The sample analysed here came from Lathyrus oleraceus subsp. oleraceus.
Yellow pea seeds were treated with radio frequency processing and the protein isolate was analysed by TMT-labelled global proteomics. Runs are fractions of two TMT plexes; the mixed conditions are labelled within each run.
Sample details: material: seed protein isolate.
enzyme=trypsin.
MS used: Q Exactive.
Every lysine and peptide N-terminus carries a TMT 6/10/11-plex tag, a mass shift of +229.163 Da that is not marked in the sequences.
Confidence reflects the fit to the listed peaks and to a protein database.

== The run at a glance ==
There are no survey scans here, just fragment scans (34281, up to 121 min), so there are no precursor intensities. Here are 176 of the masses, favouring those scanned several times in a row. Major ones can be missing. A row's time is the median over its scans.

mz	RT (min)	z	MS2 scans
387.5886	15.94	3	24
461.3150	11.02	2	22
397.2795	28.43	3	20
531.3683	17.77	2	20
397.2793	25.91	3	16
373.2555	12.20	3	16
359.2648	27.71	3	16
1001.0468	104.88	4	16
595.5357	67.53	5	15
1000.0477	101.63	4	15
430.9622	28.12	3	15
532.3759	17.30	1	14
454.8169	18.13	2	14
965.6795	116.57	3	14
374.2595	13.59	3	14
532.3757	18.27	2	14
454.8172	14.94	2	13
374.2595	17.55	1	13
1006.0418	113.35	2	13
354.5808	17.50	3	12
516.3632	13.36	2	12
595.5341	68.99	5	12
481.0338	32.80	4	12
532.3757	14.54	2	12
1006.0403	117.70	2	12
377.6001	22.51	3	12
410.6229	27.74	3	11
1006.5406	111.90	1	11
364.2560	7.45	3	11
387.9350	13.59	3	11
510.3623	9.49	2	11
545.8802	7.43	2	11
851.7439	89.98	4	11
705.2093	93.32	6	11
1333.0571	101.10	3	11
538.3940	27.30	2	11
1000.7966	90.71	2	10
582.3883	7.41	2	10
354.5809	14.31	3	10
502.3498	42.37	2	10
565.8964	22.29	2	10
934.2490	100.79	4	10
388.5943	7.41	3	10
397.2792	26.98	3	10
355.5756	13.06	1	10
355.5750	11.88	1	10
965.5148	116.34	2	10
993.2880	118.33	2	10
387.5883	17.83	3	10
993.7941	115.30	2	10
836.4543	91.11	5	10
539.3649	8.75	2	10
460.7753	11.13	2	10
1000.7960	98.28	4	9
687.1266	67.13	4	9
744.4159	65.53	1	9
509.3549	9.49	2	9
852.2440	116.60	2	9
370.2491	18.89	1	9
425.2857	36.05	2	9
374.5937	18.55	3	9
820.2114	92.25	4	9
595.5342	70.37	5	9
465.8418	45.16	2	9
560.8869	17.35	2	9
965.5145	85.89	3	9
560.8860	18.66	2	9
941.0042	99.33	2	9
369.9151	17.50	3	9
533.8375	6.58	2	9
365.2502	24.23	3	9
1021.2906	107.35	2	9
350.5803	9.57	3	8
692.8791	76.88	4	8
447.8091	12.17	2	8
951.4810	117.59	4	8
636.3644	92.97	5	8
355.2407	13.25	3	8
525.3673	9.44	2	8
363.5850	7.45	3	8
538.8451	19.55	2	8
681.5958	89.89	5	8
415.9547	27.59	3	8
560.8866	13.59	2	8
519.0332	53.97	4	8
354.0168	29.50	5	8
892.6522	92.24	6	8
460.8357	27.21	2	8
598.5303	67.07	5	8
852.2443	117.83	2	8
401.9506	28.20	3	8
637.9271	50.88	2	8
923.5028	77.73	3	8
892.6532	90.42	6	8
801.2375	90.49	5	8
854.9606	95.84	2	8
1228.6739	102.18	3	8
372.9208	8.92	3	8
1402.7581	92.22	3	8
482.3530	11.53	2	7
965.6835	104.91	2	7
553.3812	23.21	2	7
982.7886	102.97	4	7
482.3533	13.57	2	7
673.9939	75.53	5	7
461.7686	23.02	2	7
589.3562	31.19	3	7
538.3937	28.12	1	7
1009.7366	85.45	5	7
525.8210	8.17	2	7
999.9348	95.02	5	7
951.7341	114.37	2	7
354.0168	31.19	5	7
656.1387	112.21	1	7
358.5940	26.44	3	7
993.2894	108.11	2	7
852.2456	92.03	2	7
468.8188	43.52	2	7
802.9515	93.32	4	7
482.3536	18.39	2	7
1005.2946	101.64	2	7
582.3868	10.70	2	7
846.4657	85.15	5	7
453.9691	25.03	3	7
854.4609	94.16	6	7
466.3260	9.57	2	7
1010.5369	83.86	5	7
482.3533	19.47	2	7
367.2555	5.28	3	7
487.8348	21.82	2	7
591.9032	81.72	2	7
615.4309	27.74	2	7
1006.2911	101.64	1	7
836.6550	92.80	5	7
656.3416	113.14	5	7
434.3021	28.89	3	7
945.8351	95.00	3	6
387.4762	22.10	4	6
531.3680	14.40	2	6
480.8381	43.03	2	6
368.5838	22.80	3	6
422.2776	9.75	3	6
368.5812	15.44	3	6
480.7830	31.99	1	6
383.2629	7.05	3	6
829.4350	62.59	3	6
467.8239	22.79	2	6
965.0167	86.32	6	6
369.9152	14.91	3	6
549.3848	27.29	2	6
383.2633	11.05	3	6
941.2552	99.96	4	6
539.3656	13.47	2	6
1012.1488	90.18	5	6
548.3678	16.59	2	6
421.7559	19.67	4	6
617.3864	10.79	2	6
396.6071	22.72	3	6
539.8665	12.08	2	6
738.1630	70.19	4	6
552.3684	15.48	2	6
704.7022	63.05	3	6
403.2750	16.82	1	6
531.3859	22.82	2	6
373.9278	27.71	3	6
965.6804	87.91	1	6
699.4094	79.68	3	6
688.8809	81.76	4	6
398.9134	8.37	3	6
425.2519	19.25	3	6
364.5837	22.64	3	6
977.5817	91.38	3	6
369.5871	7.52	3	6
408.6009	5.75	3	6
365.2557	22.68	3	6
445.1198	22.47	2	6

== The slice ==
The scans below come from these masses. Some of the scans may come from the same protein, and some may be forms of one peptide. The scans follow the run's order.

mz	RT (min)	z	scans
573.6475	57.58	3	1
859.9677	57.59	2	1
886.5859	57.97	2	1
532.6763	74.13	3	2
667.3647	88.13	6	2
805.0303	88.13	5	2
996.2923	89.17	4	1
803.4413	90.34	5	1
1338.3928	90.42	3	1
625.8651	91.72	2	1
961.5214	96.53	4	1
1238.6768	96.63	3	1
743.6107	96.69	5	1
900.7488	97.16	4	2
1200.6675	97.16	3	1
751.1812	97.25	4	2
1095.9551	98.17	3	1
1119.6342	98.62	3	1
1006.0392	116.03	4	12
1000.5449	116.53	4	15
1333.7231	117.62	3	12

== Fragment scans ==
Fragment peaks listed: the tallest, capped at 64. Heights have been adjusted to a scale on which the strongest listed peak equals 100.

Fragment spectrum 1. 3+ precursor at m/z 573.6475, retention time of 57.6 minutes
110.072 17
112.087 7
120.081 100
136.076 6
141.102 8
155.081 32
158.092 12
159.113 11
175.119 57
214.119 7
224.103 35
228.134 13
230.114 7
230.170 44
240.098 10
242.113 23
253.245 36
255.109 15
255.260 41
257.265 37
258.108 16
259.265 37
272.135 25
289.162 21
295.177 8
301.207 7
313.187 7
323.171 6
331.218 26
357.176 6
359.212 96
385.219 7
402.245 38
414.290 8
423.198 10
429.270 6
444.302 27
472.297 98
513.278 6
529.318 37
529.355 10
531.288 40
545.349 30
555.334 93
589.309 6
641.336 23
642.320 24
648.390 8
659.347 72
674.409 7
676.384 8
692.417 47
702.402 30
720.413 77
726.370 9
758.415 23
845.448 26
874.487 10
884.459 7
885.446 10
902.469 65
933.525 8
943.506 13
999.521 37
Match: ELTFPGSVQEINR
Reliability: 99%
From: Convicilin (cvc, Q9M3X6)
Fragment annotation: 112.087 (R-NH3 immonium); 120.081 (F immonium); 155.081 (internal-PG); 158.092 (y1-NH3); 175.119 (y1); 224.103 (internal-PGS-H2O); 228.134 (internal-VQ); 230.114 (internal-QE-CO); 230.170 (intact tag); 240.098 (internal-QE-H2O); 242.113 (internal-PGS); 258.108 (internal-QE); 272.135 (y2-NH3); 289.162 (y2); 331.218 (a1); 357.176 (internal-VQE); 359.212 (b1); 385.219 (y3-NH3); 402.245 (y3); 444.302 (a2); 472.297 (b2); 513.278 (y4-H2O); 531.288 (y4); 545.349 (a3); 555.334 (b3-H2O); 641.336 (y5-H2O); 642.320 (y5-NH3); 659.347 (y5); 692.417 (a4); 702.402 (b4-H2O); 720.413 (b4); 758.415 (y6); 845.448 (y7); 874.487 (b6); 884.459 (y8-H2O); 885.446 (y8-NH3); 902.469 (y8); 943.506 (b7-H2O); 999.521 (y9)

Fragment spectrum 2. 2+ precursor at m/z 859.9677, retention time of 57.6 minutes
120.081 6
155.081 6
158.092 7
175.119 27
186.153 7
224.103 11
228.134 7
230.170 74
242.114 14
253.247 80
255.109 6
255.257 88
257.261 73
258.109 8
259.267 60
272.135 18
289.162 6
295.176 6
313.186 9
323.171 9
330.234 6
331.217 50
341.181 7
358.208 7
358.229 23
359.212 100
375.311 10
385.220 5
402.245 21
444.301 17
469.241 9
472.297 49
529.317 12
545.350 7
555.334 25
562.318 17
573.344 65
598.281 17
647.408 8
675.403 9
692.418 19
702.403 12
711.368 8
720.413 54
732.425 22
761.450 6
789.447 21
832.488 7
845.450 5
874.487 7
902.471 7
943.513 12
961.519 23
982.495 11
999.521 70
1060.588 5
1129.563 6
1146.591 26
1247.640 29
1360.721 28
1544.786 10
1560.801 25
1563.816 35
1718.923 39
The same neutral mass as scan 1, at another charge and at about the same time. Recurring here: scan 1's b4, b6, y1, y2, y3, y7, y8 and y9.
Match: ELTFPGSVQEINR
Reliability: 99%
From: Convicilin (cvc, Q9M3X6)
Fragment annotation: 120.081 (F immonium); 155.081 (internal-PG); 158.092 (y1-NH3); 175.119 (y1); 224.103 (internal-PGS-H2O); 228.134 (internal-VQ); 230.170 (intact tag); 242.114 (internal-PGS); 258.109 (internal-QE); 272.135 (y2-NH3); 289.162 (y2); 331.217 (a1); 341.181 (internal-PGSV); 359.212 (b1); 385.220 (y3-NH3); 402.245 (y3); 444.301 (a2); 469.241 (internal-PGSVQ); 472.297 (b2); 545.350 (a3); 555.334 (b3-H2O); 573.344 (b3); 598.281 (internal-PGSVQE); 692.418 (a4); 702.403 (b4-H2O); 720.413 (b4); 845.450 (y7); 874.487 (b6); 902.471 (y8); 943.513 (b7-H2O); 961.519 (b7); 982.495 (y9-NH3); 999.521 (y9); 1060.588 (b8); 1129.563 (y10-NH3); 1146.591 (y10); 1247.640 (y11); 1360.721 (y12); 1718.923 (parent)

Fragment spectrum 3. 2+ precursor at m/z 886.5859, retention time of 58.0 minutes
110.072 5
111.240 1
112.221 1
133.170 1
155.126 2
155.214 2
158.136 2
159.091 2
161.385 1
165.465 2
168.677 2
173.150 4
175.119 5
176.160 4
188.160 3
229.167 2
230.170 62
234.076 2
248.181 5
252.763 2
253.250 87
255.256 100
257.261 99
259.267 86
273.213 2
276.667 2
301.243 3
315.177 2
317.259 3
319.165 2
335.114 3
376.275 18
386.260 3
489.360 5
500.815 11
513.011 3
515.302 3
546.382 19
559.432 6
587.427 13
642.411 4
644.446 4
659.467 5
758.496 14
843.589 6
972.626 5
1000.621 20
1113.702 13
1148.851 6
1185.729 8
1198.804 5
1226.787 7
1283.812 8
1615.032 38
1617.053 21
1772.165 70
Match: KGNLELLGLK
Reliability: 99%
From: Convicilin (cvc, Q9M3X6)
Fragment annotation: 230.170 (intact tag); 376.275 (y1); 489.360 (y2); 500.815 (b5^2); 546.382 (y3); 559.432 (a1); 587.427 (b1); 642.411 (b8^2); 644.446 (b2); 659.467 (y4); 758.496 (b3); 972.626 (a5); 1000.621 (b5); 1113.702 (b6); 1185.729 (y9); 1226.787 (b7); 1283.812 (b8); 1772.165 (parent)

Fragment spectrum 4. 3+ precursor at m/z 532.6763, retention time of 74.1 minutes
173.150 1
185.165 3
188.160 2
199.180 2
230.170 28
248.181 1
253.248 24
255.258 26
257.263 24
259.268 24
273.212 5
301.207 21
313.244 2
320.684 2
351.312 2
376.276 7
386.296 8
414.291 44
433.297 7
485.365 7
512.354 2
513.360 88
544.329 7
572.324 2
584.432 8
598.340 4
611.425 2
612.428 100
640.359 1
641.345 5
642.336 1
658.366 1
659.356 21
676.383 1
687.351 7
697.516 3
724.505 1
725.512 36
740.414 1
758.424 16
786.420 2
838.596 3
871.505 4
Match: AIVVLLVN[-17.0265]EGK
Reliability: 75%
From: Convicilin (cvc, Q9M3X6), if the peptide is right
Fragment annotation: 230.170 (intact tag); 273.212 (a1); 301.207 (b1); 376.276 (y1); 386.296 (a2); 414.291 (b2); 433.297 (y2); 485.365 (a3); 513.360 (b3); 544.329 (y3-H2O); 584.432 (a4); 612.428 (b4); 641.345 (y4-H2O); 659.356 (y4); 697.516 (a5); 725.512 (b5); 740.414 (y5-H2O); 758.424 (y5); 838.596 (b6); 871.505 (y6)

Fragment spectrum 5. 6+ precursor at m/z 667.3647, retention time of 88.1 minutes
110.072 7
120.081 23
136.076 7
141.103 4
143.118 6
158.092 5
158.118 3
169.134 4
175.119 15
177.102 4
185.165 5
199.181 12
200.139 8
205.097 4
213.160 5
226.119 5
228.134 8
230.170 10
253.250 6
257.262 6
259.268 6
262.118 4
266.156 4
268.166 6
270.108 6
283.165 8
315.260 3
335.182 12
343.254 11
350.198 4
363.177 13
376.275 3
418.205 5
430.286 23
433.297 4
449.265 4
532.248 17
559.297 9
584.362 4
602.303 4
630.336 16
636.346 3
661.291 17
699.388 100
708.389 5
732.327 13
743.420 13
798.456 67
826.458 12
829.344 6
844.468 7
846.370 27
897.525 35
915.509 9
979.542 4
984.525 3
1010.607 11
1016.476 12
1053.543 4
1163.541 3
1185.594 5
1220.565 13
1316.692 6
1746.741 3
Match: LSPGDVVIIPAGHPVAITASSNLNLLGFGINAENNER
Reliability: 90%
From: Convicilin (cvc, Q9M3X6)
Fragment annotation: 110.072 (H immonium); 120.081 (F immonium); 158.092 (y1-NH3); 175.119 (y1); 177.102 (internal-GF-CO); 185.165 (internal-VI-CO); 200.139 (internal-NL-CO); 205.097 (internal-GF); 213.160 (internal-VI); 226.119 (internal-PAG); 228.134 (internal-NL); 230.170 (intact tag); 262.118 (internal-GFG); 268.166 (internal-PVA); 270.108 (internal-PGD); 315.260 (a1); 343.254 (b1); 363.177 (internal-PAGH); 418.205 (y3); 430.286 (b2); 532.248 (y4); 559.297 (internal-PAGHPV); 584.362 (b4); 661.291 (y5); 699.388 (b5); 732.327 (y6); 798.456 (b6); 829.344 (y7-NH3); 846.370 (y7); 897.525 (b7); 1010.607 (b8); 1016.476 (y9); 1163.541 (y10); 1220.565 (y11)

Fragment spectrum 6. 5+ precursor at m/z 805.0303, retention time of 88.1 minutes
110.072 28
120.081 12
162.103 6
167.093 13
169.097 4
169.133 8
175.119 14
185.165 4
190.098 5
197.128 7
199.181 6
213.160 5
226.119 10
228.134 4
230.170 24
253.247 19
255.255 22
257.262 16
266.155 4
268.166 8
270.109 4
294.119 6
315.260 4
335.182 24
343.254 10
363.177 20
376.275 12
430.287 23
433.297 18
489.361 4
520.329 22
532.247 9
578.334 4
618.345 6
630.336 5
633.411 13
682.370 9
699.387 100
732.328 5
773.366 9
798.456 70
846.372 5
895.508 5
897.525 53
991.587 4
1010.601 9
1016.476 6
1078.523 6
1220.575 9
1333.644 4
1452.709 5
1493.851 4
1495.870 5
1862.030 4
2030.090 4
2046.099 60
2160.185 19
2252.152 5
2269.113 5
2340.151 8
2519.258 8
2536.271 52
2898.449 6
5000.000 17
Match: unknown

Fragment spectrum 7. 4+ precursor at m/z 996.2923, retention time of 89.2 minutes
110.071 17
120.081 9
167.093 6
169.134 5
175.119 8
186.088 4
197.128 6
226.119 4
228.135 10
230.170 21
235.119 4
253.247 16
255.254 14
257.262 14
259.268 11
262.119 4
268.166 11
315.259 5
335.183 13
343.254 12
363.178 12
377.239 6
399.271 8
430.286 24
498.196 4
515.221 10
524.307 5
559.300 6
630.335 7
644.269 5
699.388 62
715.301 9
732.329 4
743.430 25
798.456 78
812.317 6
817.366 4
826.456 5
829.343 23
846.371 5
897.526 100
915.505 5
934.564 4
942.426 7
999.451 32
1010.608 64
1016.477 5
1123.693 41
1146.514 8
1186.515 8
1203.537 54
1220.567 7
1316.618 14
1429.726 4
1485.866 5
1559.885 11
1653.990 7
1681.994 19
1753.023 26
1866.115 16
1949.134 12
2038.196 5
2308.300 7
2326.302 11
Match: no reliable match

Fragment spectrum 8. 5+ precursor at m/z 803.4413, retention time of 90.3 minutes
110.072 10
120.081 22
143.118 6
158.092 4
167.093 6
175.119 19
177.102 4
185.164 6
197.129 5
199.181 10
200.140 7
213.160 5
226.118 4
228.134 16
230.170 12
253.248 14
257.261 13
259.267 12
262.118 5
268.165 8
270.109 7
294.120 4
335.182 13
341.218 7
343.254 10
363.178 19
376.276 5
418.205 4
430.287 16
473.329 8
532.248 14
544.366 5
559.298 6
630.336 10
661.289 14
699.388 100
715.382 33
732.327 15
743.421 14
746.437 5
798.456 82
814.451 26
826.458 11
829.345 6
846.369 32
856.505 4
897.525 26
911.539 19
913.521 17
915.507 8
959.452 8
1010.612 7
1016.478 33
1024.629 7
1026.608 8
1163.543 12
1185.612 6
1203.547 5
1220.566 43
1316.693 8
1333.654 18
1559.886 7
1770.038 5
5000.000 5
Match: no peptide assigned

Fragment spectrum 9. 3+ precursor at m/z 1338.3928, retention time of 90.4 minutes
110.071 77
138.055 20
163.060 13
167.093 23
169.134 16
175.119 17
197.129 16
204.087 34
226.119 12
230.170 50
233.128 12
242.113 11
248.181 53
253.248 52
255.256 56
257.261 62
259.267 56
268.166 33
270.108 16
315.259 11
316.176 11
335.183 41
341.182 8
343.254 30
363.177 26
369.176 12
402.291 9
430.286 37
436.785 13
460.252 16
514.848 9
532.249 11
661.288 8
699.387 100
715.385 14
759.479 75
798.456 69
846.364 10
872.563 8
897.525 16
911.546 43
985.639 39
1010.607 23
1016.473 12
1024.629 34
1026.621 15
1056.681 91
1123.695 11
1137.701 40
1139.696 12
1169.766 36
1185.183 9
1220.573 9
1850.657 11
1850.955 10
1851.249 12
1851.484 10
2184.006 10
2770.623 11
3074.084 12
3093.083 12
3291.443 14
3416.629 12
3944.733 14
Match: no reliable match

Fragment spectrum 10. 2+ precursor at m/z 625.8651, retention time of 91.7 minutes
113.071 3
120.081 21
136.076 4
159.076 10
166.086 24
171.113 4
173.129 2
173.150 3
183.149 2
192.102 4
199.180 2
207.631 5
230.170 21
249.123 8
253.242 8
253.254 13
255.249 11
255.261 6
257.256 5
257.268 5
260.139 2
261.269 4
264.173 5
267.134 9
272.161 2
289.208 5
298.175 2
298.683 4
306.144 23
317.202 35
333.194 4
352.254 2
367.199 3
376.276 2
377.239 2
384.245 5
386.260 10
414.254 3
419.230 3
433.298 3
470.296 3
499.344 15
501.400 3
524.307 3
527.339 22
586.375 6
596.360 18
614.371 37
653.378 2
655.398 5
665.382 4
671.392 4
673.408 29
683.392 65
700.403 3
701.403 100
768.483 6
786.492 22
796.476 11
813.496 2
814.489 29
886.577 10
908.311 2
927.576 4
Match: SPLSSILGTF
Reliability: 99%
From: Convicilin (cvc, Q9M3X6)
Fragment annotation: 120.081 (F immonium); 159.076 (internal-GT); 166.086 (y1); 171.113 (internal-LG); 230.170 (intact tag); 249.123 (y2-H2O); 267.134 (y2); 272.161 (internal-LGT); 289.208 (a1); 298.175 (internal-PLS); 306.144 (y3-H2O); 317.202 (b1); 386.260 (a2); 414.254 (b2); 419.230 (y4-H2O); 499.344 (a3); 527.339 (b3); 586.375 (a4); 596.360 (b4-H2O); 614.371 (b4); 673.408 (a5); 683.392 (b5-H2O); 701.403 (b5); 786.492 (a6); 796.476 (b6-H2O); 814.489 (b6); 927.576 (b7)

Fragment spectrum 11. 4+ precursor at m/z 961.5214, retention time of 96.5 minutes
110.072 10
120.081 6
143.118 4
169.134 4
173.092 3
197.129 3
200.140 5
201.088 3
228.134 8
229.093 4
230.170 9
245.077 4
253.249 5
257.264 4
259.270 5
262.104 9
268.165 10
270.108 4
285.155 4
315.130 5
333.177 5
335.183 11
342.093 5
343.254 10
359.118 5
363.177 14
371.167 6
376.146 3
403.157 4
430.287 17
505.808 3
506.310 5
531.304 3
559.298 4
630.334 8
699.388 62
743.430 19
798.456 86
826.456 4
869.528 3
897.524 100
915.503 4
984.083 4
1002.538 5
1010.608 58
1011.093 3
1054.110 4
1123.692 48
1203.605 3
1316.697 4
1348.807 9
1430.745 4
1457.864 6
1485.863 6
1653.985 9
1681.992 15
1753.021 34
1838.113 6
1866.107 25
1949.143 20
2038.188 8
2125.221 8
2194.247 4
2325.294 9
Relative to scan 5, the neutral mass is about 156.09 Da lighter. Shared peaks include that scan's b1, b2, b5, b6, b7 and b8.
Match: LSPGDVVIIPAGHPVAITASSNLNLLGFGINAENNE
Reliability: 90%
From: Convicilin (cvc, Q9M3X6)
Fragment annotation: 110.072 (H immonium); 120.081 (F immonium); 169.134 (internal-PV-CO); 173.092 (internal-TA); 197.129 (internal-PV); 200.140 (internal-NL-CO); 201.088 (internal-AE); 228.134 (internal-NL); 229.093 (internal-NN); 230.170 (intact tag); 245.077 (y2-NH3); 262.104 (y2); 268.165 (internal-PVA); 270.108 (internal-PGD); 285.155 (internal-GIN); 315.130 (internal-NAE); 343.254 (b1); 359.118 (y3-NH3); 363.177 (internal-PAGH); 376.146 (y3); 430.287 (b2); 559.298 (internal-PAGHPV); 699.388 (b5); 743.430 (b13^2); 798.456 (b6); 869.528 (a7); 897.524 (b7); 984.083 (b18^2); 1010.608 (b8); 1054.110 (b20-H2O^2); 1123.692 (b9); 1348.807 (b12); 1457.864 (a13); 1485.863 (b13); 1653.985 (a15); 1681.992 (b15); 1753.021 (b16); 1838.113 (a17); 1866.107 (b17); 1949.143 (b18-H2O); 2038.188 (b19); 2125.221 (b20); 2194.247 (b21-H2O)

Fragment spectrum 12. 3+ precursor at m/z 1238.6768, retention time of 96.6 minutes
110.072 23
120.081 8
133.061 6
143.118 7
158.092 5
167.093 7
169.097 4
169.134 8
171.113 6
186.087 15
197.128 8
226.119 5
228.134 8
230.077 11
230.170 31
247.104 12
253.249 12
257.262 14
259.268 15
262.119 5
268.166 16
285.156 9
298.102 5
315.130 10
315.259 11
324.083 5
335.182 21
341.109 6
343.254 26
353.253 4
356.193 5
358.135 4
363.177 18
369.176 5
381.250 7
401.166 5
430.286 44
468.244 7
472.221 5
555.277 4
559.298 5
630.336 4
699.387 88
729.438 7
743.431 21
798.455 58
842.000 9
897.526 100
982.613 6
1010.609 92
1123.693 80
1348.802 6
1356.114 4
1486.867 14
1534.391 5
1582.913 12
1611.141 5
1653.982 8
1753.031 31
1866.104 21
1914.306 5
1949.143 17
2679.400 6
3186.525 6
Against scan 11, this peptide measures about 129.05 Da lighter. Recurring here: scan 11's b6, b7, b8, b9, b12, b13^2, b16 and b17. Shifted by that mass: scan 11's y2 to 133.061 (y1 here), y3 to 247.104 (y2 here).
Match: LSPGDVVIIPAGHPVAITASSNLNLLGFGINAENN
Reliability: 90%
From: Convicilin (cvc, Q9M3X6)
Fragment annotation: 110.072 (H immonium); 120.081 (F immonium); 133.061 (y1); 143.118 (internal-VA-CO); 158.092 (internal-NA-CO); 169.097 (internal-PA); 169.134 (internal-PV-CO); 171.113 (internal-VA); 186.087 (internal-NA); 197.128 (internal-PV); 226.119 (internal-PAG); 228.134 (internal-NL); 230.077 (y2-NH3); 230.170 (intact tag); 247.104 (y2); 262.119 (internal-GFG); 268.166 (internal-PVA); 285.156 (internal-GIN); 315.130 (internal-NAE); 315.259 (a1); 343.254 (b1); 356.193 (internal-GINA); 358.135 (y3-H2O); 363.177 (internal-PAGH); 369.176 (internal-PGDV); 381.250 (internal-PVAI); 430.286 (b2); 468.244 (internal-PGDVV); 559.298 (internal-PAGHPV); 699.387 (b5); 743.431 (b13^2); 798.455 (b6); 897.526 (b7); 982.613 (a8); 1010.609 (b8); 1123.693 (b9); 1348.802 (b12); 1582.913 (b14); 1753.031 (b16); 1866.104 (b17); 1949.143 (b18-H2O)

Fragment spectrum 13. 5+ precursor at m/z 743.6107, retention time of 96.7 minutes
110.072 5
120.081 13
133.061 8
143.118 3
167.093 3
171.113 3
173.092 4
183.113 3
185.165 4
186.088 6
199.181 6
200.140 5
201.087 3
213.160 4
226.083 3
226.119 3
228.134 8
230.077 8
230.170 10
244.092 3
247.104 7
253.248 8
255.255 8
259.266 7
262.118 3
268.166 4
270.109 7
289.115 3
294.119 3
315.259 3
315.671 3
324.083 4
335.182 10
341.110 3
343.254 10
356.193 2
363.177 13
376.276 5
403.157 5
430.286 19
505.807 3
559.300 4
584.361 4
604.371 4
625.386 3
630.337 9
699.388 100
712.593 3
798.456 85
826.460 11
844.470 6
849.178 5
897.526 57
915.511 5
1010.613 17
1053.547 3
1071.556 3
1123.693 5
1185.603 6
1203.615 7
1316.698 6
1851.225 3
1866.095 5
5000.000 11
The same neutral mass as scan 12, at another charge and at about the same time. The peaks in common include scan 12's b5, b6, b7, b8, b9, b17, y1 and y2.
Match: LSPGDVVIIPAGHPVAITASSNLNLLGFGINAENN
Reliability: 90%
From: Convicilin (cvc, Q9M3X6)
Fragment annotation: 110.072 (H immonium); 120.081 (F immonium); 133.061 (y1); 143.118 (internal-VA-CO); 171.113 (internal-VA); 173.092 (internal-TA); 185.165 (internal-VI-CO); 186.088 (internal-NA); 200.140 (internal-NL-CO); 201.087 (internal-AE); 213.160 (internal-VI); 226.083 (internal-EN-H2O); 226.119 (internal-PAG); 228.134 (internal-NL); 230.077 (y2-NH3); 230.170 (intact tag); 244.092 (internal-EN); 247.104 (y2); 262.118 (internal-GFG); 268.166 (internal-PVA); 270.109 (internal-PGD); 289.115 (internal-SSN); 315.259 (a1); 343.254 (b1); 356.193 (internal-GINA); 363.177 (internal-PAGH); 430.286 (b2); 559.300 (internal-PAGHPV); 584.361 (b4); 699.388 (b5); 798.456 (b6); 897.526 (b7); 1010.613 (b8); 1123.693 (b9); 1203.615 (y24-NH3^2); 1866.095 (b17)

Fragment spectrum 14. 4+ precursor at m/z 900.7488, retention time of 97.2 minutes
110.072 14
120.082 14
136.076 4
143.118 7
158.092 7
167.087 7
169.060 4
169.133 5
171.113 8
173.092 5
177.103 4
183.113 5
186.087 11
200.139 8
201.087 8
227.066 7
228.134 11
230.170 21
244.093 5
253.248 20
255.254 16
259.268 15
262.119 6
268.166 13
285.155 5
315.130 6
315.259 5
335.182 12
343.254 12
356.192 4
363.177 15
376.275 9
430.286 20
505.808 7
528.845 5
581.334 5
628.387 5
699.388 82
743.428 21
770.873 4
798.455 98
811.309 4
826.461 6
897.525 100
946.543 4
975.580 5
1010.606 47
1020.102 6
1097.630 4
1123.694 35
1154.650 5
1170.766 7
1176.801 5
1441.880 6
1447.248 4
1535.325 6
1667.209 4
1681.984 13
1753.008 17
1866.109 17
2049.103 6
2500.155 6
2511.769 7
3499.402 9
Compared with scan 12, this peptide measures about 114.04 Da lighter. The peaks in common include that scan's b5, b6, b7, b8, b9, b13^2, b16 and b17.
Match: LSPGDVVIIPAGHPVAITASSNLNLLGFGINAEN
Reliability: 90%
From: Convicilin (cvc, Q9M3X6)
Fragment annotation: 110.072 (H immonium); 120.082 (F immonium); 143.118 (internal-VA-CO); 158.092 (internal-NA-CO); 171.113 (internal-VA); 173.092 (internal-TA); 186.087 (internal-NA); 200.139 (internal-NL-CO); 201.087 (internal-AE); 228.134 (internal-NL); 230.170 (intact tag); 244.093 (y2-H2O); 262.119 (internal-GFG); 268.166 (internal-PVA); 285.155 (internal-GIN); 315.130 (y3-H2O); 315.259 (a1); 343.254 (b1); 356.192 (internal-GINA); 363.177 (internal-PAGH); 430.286 (b2); 699.388 (b5); 743.428 (b13^2); 798.455 (b6); 897.525 (b7); 1010.606 (b8); 1097.630 (b21-H2O^2); 1123.694 (b9); 1154.650 (b22-H2O^2); 1681.984 (b15); 1753.008 (b16); 1866.109 (b17)

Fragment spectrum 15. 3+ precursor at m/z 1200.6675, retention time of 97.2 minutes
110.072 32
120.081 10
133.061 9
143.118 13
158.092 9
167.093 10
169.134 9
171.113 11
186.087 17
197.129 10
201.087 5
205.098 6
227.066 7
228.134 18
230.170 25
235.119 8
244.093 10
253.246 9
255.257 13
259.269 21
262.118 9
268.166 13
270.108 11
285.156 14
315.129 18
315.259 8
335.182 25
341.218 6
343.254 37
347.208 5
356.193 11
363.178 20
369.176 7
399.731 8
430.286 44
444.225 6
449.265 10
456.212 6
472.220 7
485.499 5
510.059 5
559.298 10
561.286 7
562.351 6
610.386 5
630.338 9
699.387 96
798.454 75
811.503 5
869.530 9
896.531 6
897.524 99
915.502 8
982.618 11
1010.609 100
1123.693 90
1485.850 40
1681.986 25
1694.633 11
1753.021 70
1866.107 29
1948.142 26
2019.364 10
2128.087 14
Same neutral mass as scan 14, at another charge and at about the same time. The peaks in common include that scan's b5, b6, b7, b8, b9, b15, b16 and b17.
Match: LSPGDVVIIPAGHPVAITASSNLNLLGFGINAEN
Reliability: 90%
From: Convicilin (cvc, Q9M3X6)
Fragment annotation: 110.072 (H immonium); 120.081 (F immonium); 133.061 (y1); 143.118 (internal-VA-CO); 158.092 (internal-NA-CO); 169.134 (internal-PV-CO); 171.113 (internal-VA); 186.087 (internal-NA); 197.129 (internal-PV); 201.087 (internal-AE); 205.098 (internal-GF); 228.134 (internal-NL); 230.170 (intact tag); 235.119 (internal-HP); 244.093 (y2-H2O); 262.118 (internal-GFG); 268.166 (internal-PVA); 270.108 (internal-PGD); 285.156 (internal-GIN); 315.129 (y3-H2O); 315.259 (a1); 341.218 (internal-LNL); 343.254 (b1); 356.193 (internal-GINA); 363.178 (internal-PAGH); 369.176 (internal-PGDV); 430.286 (b2); 559.298 (internal-PAGHPV); 699.387 (b5); 798.454 (b6); 869.530 (a7); 897.524 (b7); 982.618 (a8); 1010.609 (b8); 1123.693 (b9); 1485.850 (b13); 1681.986 (b15); 1753.021 (b16); 1866.107 (b17)

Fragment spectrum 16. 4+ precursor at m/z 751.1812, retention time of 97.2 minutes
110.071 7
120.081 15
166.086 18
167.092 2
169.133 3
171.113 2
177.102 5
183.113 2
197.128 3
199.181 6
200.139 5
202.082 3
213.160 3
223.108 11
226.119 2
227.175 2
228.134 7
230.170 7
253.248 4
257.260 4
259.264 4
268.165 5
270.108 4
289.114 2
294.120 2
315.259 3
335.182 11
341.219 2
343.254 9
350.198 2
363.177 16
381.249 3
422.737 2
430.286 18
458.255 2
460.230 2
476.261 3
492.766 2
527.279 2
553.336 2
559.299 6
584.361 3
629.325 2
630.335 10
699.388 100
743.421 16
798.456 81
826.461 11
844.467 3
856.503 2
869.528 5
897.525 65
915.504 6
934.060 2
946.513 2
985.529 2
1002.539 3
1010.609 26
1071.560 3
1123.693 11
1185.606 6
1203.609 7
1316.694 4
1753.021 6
Relative to scan 14, the neutral mass is about 598.27 Da lighter. The peaks in common include scan 14's b1, b2, b5, b6, b7, b8, b9 and b16.
Match: LSPGDVVIIPAGHPVAITASSNLNLLGF
Reliability: 90%
From: Convicilin (cvc, Q9M3X6)
Fragment annotation: 110.071 (H immonium); 120.081 (F immonium); 166.086 (y1); 169.133 (internal-PV-CO); 171.113 (internal-VA); 197.128 (internal-PV); 199.181 (internal-II-CO); 200.139 (internal-NL-CO); 202.082 (internal-SN); 213.160 (internal-VI); 223.108 (y2); 226.119 (internal-PAG); 227.175 (internal-II); 228.134 (internal-NL); 230.170 (intact tag); 268.165 (internal-PVA); 270.108 (internal-PGD); 289.114 (internal-SSN); 315.259 (a1); 341.219 (internal-LNL); 343.254 (b1); 363.177 (internal-PAGH); 381.249 (internal-PVAI); 430.286 (b2); 460.230 (internal-PAGHP); 553.336 (internal-PVAITA); 559.299 (internal-PAGHPV); 584.361 (b4); 699.388 (b5); 798.456 (b6); 869.528 (a7); 897.525 (b7); 1010.609 (b8); 1123.693 (b9); 1753.021 (b16)

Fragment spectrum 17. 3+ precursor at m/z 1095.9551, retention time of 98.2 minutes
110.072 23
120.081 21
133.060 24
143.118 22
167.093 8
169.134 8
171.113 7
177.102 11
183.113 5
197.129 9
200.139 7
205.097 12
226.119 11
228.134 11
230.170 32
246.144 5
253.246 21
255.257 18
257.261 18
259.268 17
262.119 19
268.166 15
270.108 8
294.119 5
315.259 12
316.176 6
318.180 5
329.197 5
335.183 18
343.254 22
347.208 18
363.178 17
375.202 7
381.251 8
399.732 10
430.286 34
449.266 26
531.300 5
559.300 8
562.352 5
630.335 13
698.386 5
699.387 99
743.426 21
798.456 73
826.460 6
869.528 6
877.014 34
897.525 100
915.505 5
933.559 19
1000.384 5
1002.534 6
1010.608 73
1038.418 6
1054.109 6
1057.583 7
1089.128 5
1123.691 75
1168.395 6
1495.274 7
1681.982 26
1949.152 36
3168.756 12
Compared with scan 16, the neutral mass is about 284.15 Da heavier. The peaks in common include that scan's b1, b2, b5, b6, b7, b8 and b9.
Match: LSPGDVVIIPAGHPVAITASSNLNLLGFGIN
Reliability: 90%
From: Convicilin (cvc, Q9M3X6)
Fragment annotation: 110.072 (H immonium); 120.081 (F immonium); 133.060 (y1); 143.118 (internal-VA-CO); 169.134 (internal-PV-CO); 171.113 (internal-VA); 177.102 (internal-GF-CO); 197.129 (internal-PV); 205.097 (internal-GF); 226.119 (internal-PAG); 228.134 (y2-H2O); 230.170 (intact tag); 246.144 (y2); 262.119 (internal-GFG); 268.166 (internal-PVA); 270.108 (internal-PGD); 315.259 (a1); 318.180 (internal-LGF); 343.254 (b1); 363.178 (internal-PAGH); 375.202 (internal-LGFG); 381.251 (internal-PVAI); 430.286 (b2); 559.300 (internal-PAGHPV); 699.387 (b5); 798.456 (b6); 869.528 (a7); 877.014 (b16^2); 897.525 (b7); 933.559 (b17^2); 1010.608 (b8); 1054.109 (b20-H2O^2); 1123.691 (b9); 1681.982 (b15); 1949.152 (b18-H2O)

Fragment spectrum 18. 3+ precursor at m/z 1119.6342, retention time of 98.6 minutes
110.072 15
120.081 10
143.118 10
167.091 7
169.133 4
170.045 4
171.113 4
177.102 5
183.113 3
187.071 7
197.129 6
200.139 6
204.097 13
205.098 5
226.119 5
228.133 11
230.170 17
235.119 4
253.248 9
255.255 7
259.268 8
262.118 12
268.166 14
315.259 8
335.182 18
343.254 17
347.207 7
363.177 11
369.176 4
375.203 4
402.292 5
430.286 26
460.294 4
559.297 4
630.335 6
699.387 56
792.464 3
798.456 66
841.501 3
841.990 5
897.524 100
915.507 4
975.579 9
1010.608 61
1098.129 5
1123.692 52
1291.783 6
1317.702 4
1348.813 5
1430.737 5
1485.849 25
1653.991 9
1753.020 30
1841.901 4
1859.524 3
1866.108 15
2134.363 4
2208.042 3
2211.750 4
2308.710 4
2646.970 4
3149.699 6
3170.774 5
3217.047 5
Against scan 17, this peptide measures about 71.04 Da heavier. Shared peaks include that scan's b1, b2, b5, b6, b7, b8 and b9. Moved by the same mass: that scan's b15 to 1753.020 (b16 here), y1 to 204.097 (y2 here).
Match: LSPGDVVIIPAGHPVAITASSNLNLLGFGINA
Reliability: 90%
From: Convicilin (cvc, Q9M3X6)
Fragment annotation: 110.072 (H immonium); 120.081 (F immonium); 143.118 (internal-VA-CO); 169.133 (internal-PV-CO); 171.113 (internal-VA); 177.102 (internal-GF-CO); 187.071 (y2-NH3); 197.129 (internal-PV); 200.139 (internal-NL-CO); 204.097 (y2); 205.098 (internal-GF); 226.119 (internal-PAG); 228.133 (internal-NL); 230.170 (intact tag); 235.119 (internal-HP); 262.118 (internal-GFG); 268.166 (internal-PVA); 315.259 (a1); 343.254 (b1); 363.177 (internal-PAGH); 369.176 (internal-PGDV); 375.203 (internal-LGFG); 402.292 (a2); 430.286 (b2); 559.297 (internal-PAGHPV); 699.387 (b5); 798.456 (b6); 841.501 (b15^2); 897.524 (b7); 1010.608 (b8); 1123.692 (b9); 1291.783 (b11); 1348.813 (b12); 1485.849 (b13); 1753.020 (b16); 1866.108 (b17)

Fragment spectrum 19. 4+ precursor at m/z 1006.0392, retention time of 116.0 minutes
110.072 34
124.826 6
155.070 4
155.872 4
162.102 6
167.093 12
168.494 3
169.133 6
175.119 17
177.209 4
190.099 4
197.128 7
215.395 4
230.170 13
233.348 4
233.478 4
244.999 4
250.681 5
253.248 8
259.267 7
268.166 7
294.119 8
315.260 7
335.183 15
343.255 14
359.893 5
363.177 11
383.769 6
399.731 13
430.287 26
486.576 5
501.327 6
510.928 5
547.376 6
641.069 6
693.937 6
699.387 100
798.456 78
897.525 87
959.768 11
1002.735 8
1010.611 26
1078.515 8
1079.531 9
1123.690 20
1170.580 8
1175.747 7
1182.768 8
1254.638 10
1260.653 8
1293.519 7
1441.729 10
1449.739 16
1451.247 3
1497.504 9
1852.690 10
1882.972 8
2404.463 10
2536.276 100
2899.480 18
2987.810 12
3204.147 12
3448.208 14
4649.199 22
Match: LSPGDVVIIPAGHPVAITASSNLNLLGFGINAENNER plus a sodium ion in place of a proton (+21.982 Da), site not determined
Reliability: 40%
From: Convicilin (cvc, Q9M3X6), if the peptide is right
Fragment annotation: 110.072 (H immonium); 169.133 (internal-PV-CO); 175.119 (y1); 197.128 (internal-PV); 230.170 (intact tag); 268.166 (internal-PVA); 315.260 (a1); 343.255 (b1); 363.177 (internal-PAGH); 430.287 (b2); 699.387 (b5); 798.456 (b6); 897.525 (b7); 1010.611 (b8); 1078.515 (y20^2); 1123.690 (b9); 1170.580 (y22^2); 1449.739 (y28^2); 2536.276 (y24)

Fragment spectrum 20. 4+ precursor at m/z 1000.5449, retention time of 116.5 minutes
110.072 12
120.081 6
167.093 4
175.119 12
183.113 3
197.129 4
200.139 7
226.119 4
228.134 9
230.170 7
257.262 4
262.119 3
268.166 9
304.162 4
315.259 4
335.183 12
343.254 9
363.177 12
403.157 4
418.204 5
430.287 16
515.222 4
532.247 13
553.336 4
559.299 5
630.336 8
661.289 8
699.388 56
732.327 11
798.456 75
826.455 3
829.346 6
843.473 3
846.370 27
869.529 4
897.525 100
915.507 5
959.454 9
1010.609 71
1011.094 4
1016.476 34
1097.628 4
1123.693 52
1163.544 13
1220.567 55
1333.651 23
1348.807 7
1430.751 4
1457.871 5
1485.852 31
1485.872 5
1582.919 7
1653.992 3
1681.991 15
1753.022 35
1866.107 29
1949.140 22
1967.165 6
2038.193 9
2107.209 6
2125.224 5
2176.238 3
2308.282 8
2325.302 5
Same neutral mass as scan 5, at another charge, but 28 min later. The peaks in common include scan 5's y3, y4, y5, y6, y7, y9, y10 and y11.
Match: LSPGDVVIIPAGHPVAITASSNLNLLGFGINAENNER
Reliability: 99%
From: Convicilin (cvc, Q9M3X6)
Fragment annotation: 110.072 (H immonium); 120.081 (F immonium); 175.119 (y1); 197.129 (internal-PV); 200.139 (internal-NL-CO); 226.119 (internal-PAG); 228.134 (internal-NL); 230.170 (intact tag); 262.119 (internal-GFG); 268.166 (internal-PVA); 304.162 (y2); 315.259 (a1); 343.254 (b1); 363.177 (internal-PAGH); 418.204 (y3); 430.287 (b2); 515.222 (y4-NH3); 532.247 (y4); 553.336 (internal-PVAITA); 559.299 (internal-PAGHPV); 661.289 (y5); 699.388 (b5); 732.327 (y6); 798.456 (b6); 829.346 (y7-NH3); 846.370 (y7); 869.529 (a7); 897.525 (b7); 959.454 (y8); 1010.609 (b8); 1016.476 (y9); 1097.628 (b21-H2O^2); 1123.693 (b9); 1163.544 (y10); 1220.567 (y11); 1333.651 (y12); 1348.807 (b12); 1457.871 (a13); 1485.872 (b13); 1582.919 (b14); 1653.992 (a15); 1681.991 (b15); 1753.022 (b16); 1866.107 (b17); 1949.140 (b18-H2O); 1967.165 (b18); 2038.193 (b19); 2107.209 (b20-H2O); 2125.224 (b20); 2308.282 (b22-H2O)

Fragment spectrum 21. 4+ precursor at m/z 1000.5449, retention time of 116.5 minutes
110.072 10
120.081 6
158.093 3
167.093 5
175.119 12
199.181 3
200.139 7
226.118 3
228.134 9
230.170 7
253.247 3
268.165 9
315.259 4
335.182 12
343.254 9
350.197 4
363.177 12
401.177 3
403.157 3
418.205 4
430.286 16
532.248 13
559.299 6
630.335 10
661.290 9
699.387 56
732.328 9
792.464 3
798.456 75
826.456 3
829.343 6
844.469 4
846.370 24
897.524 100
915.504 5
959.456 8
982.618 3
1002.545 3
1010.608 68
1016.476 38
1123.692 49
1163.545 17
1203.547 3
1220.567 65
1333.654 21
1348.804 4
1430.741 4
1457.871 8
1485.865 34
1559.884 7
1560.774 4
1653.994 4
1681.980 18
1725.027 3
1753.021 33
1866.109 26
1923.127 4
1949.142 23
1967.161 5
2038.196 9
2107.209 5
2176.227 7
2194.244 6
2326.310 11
The same precursor as scan 20 and at about the same time. Shared peaks include scan 20's y5, y6, y7, y8, y9, y10, y11 and y12.
Match: LSPGDVVIIPAGHPVAITASSNLNLLGFGINAENNER
Reliability: 99%
From: Convicilin (cvc, Q9M3X6)
Fragment annotation: 110.072 (H immonium); 120.081 (F immonium); 158.093 (y1-NH3); 175.119 (y1); 200.139 (internal-NL-CO); 226.118 (internal-PAG); 228.134 (internal-NL); 230.170 (intact tag); 268.165 (internal-PVA); 315.259 (a1); 343.254 (b1); 363.177 (internal-PAGH); 401.177 (y3-NH3); 418.205 (y3); 430.286 (b2); 532.248 (y4); 559.299 (internal-PAGHPV); 661.290 (y5); 699.387 (b5); 732.328 (y6); 798.456 (b6); 829.343 (y7-NH3); 846.370 (y7); 897.524 (b7); 959.456 (y8); 982.618 (a8); 1010.608 (b8); 1016.476 (y9); 1123.692 (b9); 1163.545 (y10); 1203.547 (y11-NH3); 1220.567 (y11); 1333.654 (y12); 1348.804 (b12); 1457.871 (a13); 1485.865 (b13); 1560.774 (y14); 1653.994 (a15); 1681.980 (b15); 1725.027 (a16); 1753.021 (b16); 1866.109 (b17); 1949.142 (b18-H2O); 1967.161 (b18); 2038.196 (b19); 2107.209 (b20-H2O); 2194.244 (b21-H2O); 2326.310 (b22)

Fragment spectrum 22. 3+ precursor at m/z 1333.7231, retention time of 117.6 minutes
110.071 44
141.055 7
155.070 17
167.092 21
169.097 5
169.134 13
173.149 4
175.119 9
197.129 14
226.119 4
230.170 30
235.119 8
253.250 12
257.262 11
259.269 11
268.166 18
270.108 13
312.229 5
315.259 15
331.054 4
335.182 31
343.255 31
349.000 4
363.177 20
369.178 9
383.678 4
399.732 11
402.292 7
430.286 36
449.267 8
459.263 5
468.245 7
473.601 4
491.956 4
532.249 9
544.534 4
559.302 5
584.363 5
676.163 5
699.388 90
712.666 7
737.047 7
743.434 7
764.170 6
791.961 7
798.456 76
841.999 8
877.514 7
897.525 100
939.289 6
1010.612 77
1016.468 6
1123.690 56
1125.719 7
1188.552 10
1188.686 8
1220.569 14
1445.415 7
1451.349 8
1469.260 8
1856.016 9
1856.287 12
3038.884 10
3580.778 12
Same neutral mass as scan 5, in a different charge state, but 29 min later. Shared peaks include that scan's b5, b6, b7, b8, y1, y4, y9 and y11.
Match: LSPGDVVIIPAGHPVAITASSNLNLLGFGINAENNER
Reliability: 90%
From: Convicilin (cvc, Q9M3X6)
Fragment annotation: 110.071 (H immonium); 169.097 (internal-PA); 169.134 (internal-PV-CO); 175.119 (y1); 197.129 (internal-PV); 226.119 (internal-PAG); 230.170 (intact tag); 235.119 (internal-HP); 268.166 (internal-PVA); 270.108 (internal-PGD); 312.229 (internal-VVI); 315.259 (a1); 343.255 (b1); 363.177 (internal-PAGH); 369.178 (internal-PGDV); 402.292 (a2); 430.286 (b2); 468.245 (internal-PGDVV); 532.249 (y4); 559.302 (internal-PAGHPV); 584.363 (b4); 699.388 (b5); 743.434 (b13^2); 791.961 (b14^2); 798.456 (b6); 897.525 (b7); 1010.612 (b8); 1016.468 (y9); 1123.690 (b9); 1220.569 (y11)

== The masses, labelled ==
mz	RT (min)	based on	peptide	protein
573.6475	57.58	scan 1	ELTFPGSVQEINR	cvc
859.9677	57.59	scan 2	ELTFPGSVQEINR	cvc
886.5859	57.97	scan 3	KGNLELLGLK	cvc
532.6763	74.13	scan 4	AIVVLLVN[-17.0265]EGK (uncertain)	cvc, if the peptide is right
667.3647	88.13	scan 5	LSPGDVVIIPAGHPVAITASSNLNLLGFGINAENNER	cvc
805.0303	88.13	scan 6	unknown	-
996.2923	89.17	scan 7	unknown	-
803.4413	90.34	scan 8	unknown	-
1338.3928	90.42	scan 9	unknown	-
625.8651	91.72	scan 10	SPLSSILGTF	cvc
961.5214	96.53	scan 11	LSPGDVVIIPAGHPVAITASSNLNLLGFGINAENNE	cvc
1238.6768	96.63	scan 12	LSPGDVVIIPAGHPVAITASSNLNLLGFGINAENN	cvc
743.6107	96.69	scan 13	LSPGDVVIIPAGHPVAITASSNLNLLGFGINAENN	cvc
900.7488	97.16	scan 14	LSPGDVVIIPAGHPVAITASSNLNLLGFGINAEN	cvc
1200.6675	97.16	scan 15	LSPGDVVIIPAGHPVAITASSNLNLLGFGINAEN	cvc
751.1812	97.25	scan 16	LSPGDVVIIPAGHPVAITASSNLNLLGF	cvc
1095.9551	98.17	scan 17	LSPGDVVIIPAGHPVAITASSNLNLLGFGIN	cvc
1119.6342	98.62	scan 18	LSPGDVVIIPAGHPVAITASSNLNLLGFGINA	cvc
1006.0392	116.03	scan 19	LSPGDVVIIPAGHPVAITASSNLNLLGFGINAENNER + a sodium ion in place of a proton (+21.982 Da) (site open) (only a guess)	cvc, if the peptide is right
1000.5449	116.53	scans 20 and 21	LSPGDVVIIPAGHPVAITASSNLNLLGFGINAENNER	cvc
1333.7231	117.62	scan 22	LSPGDVVIIPAGHPVAITASSNLNLLGFGINAENNER	cvc

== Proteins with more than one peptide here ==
- Scans 1, 2, 3, 5, 10, 11, 12, 13, 14, 15, 16, 17, 18, 20, 21 and 22: 10 peptides of Convicilin (cvc, Q9M3X6). These scans cover residues 476-485, 508-544, 564-576 and 603-612 of its 613 residues. Scans 4 and 19 may belong here too.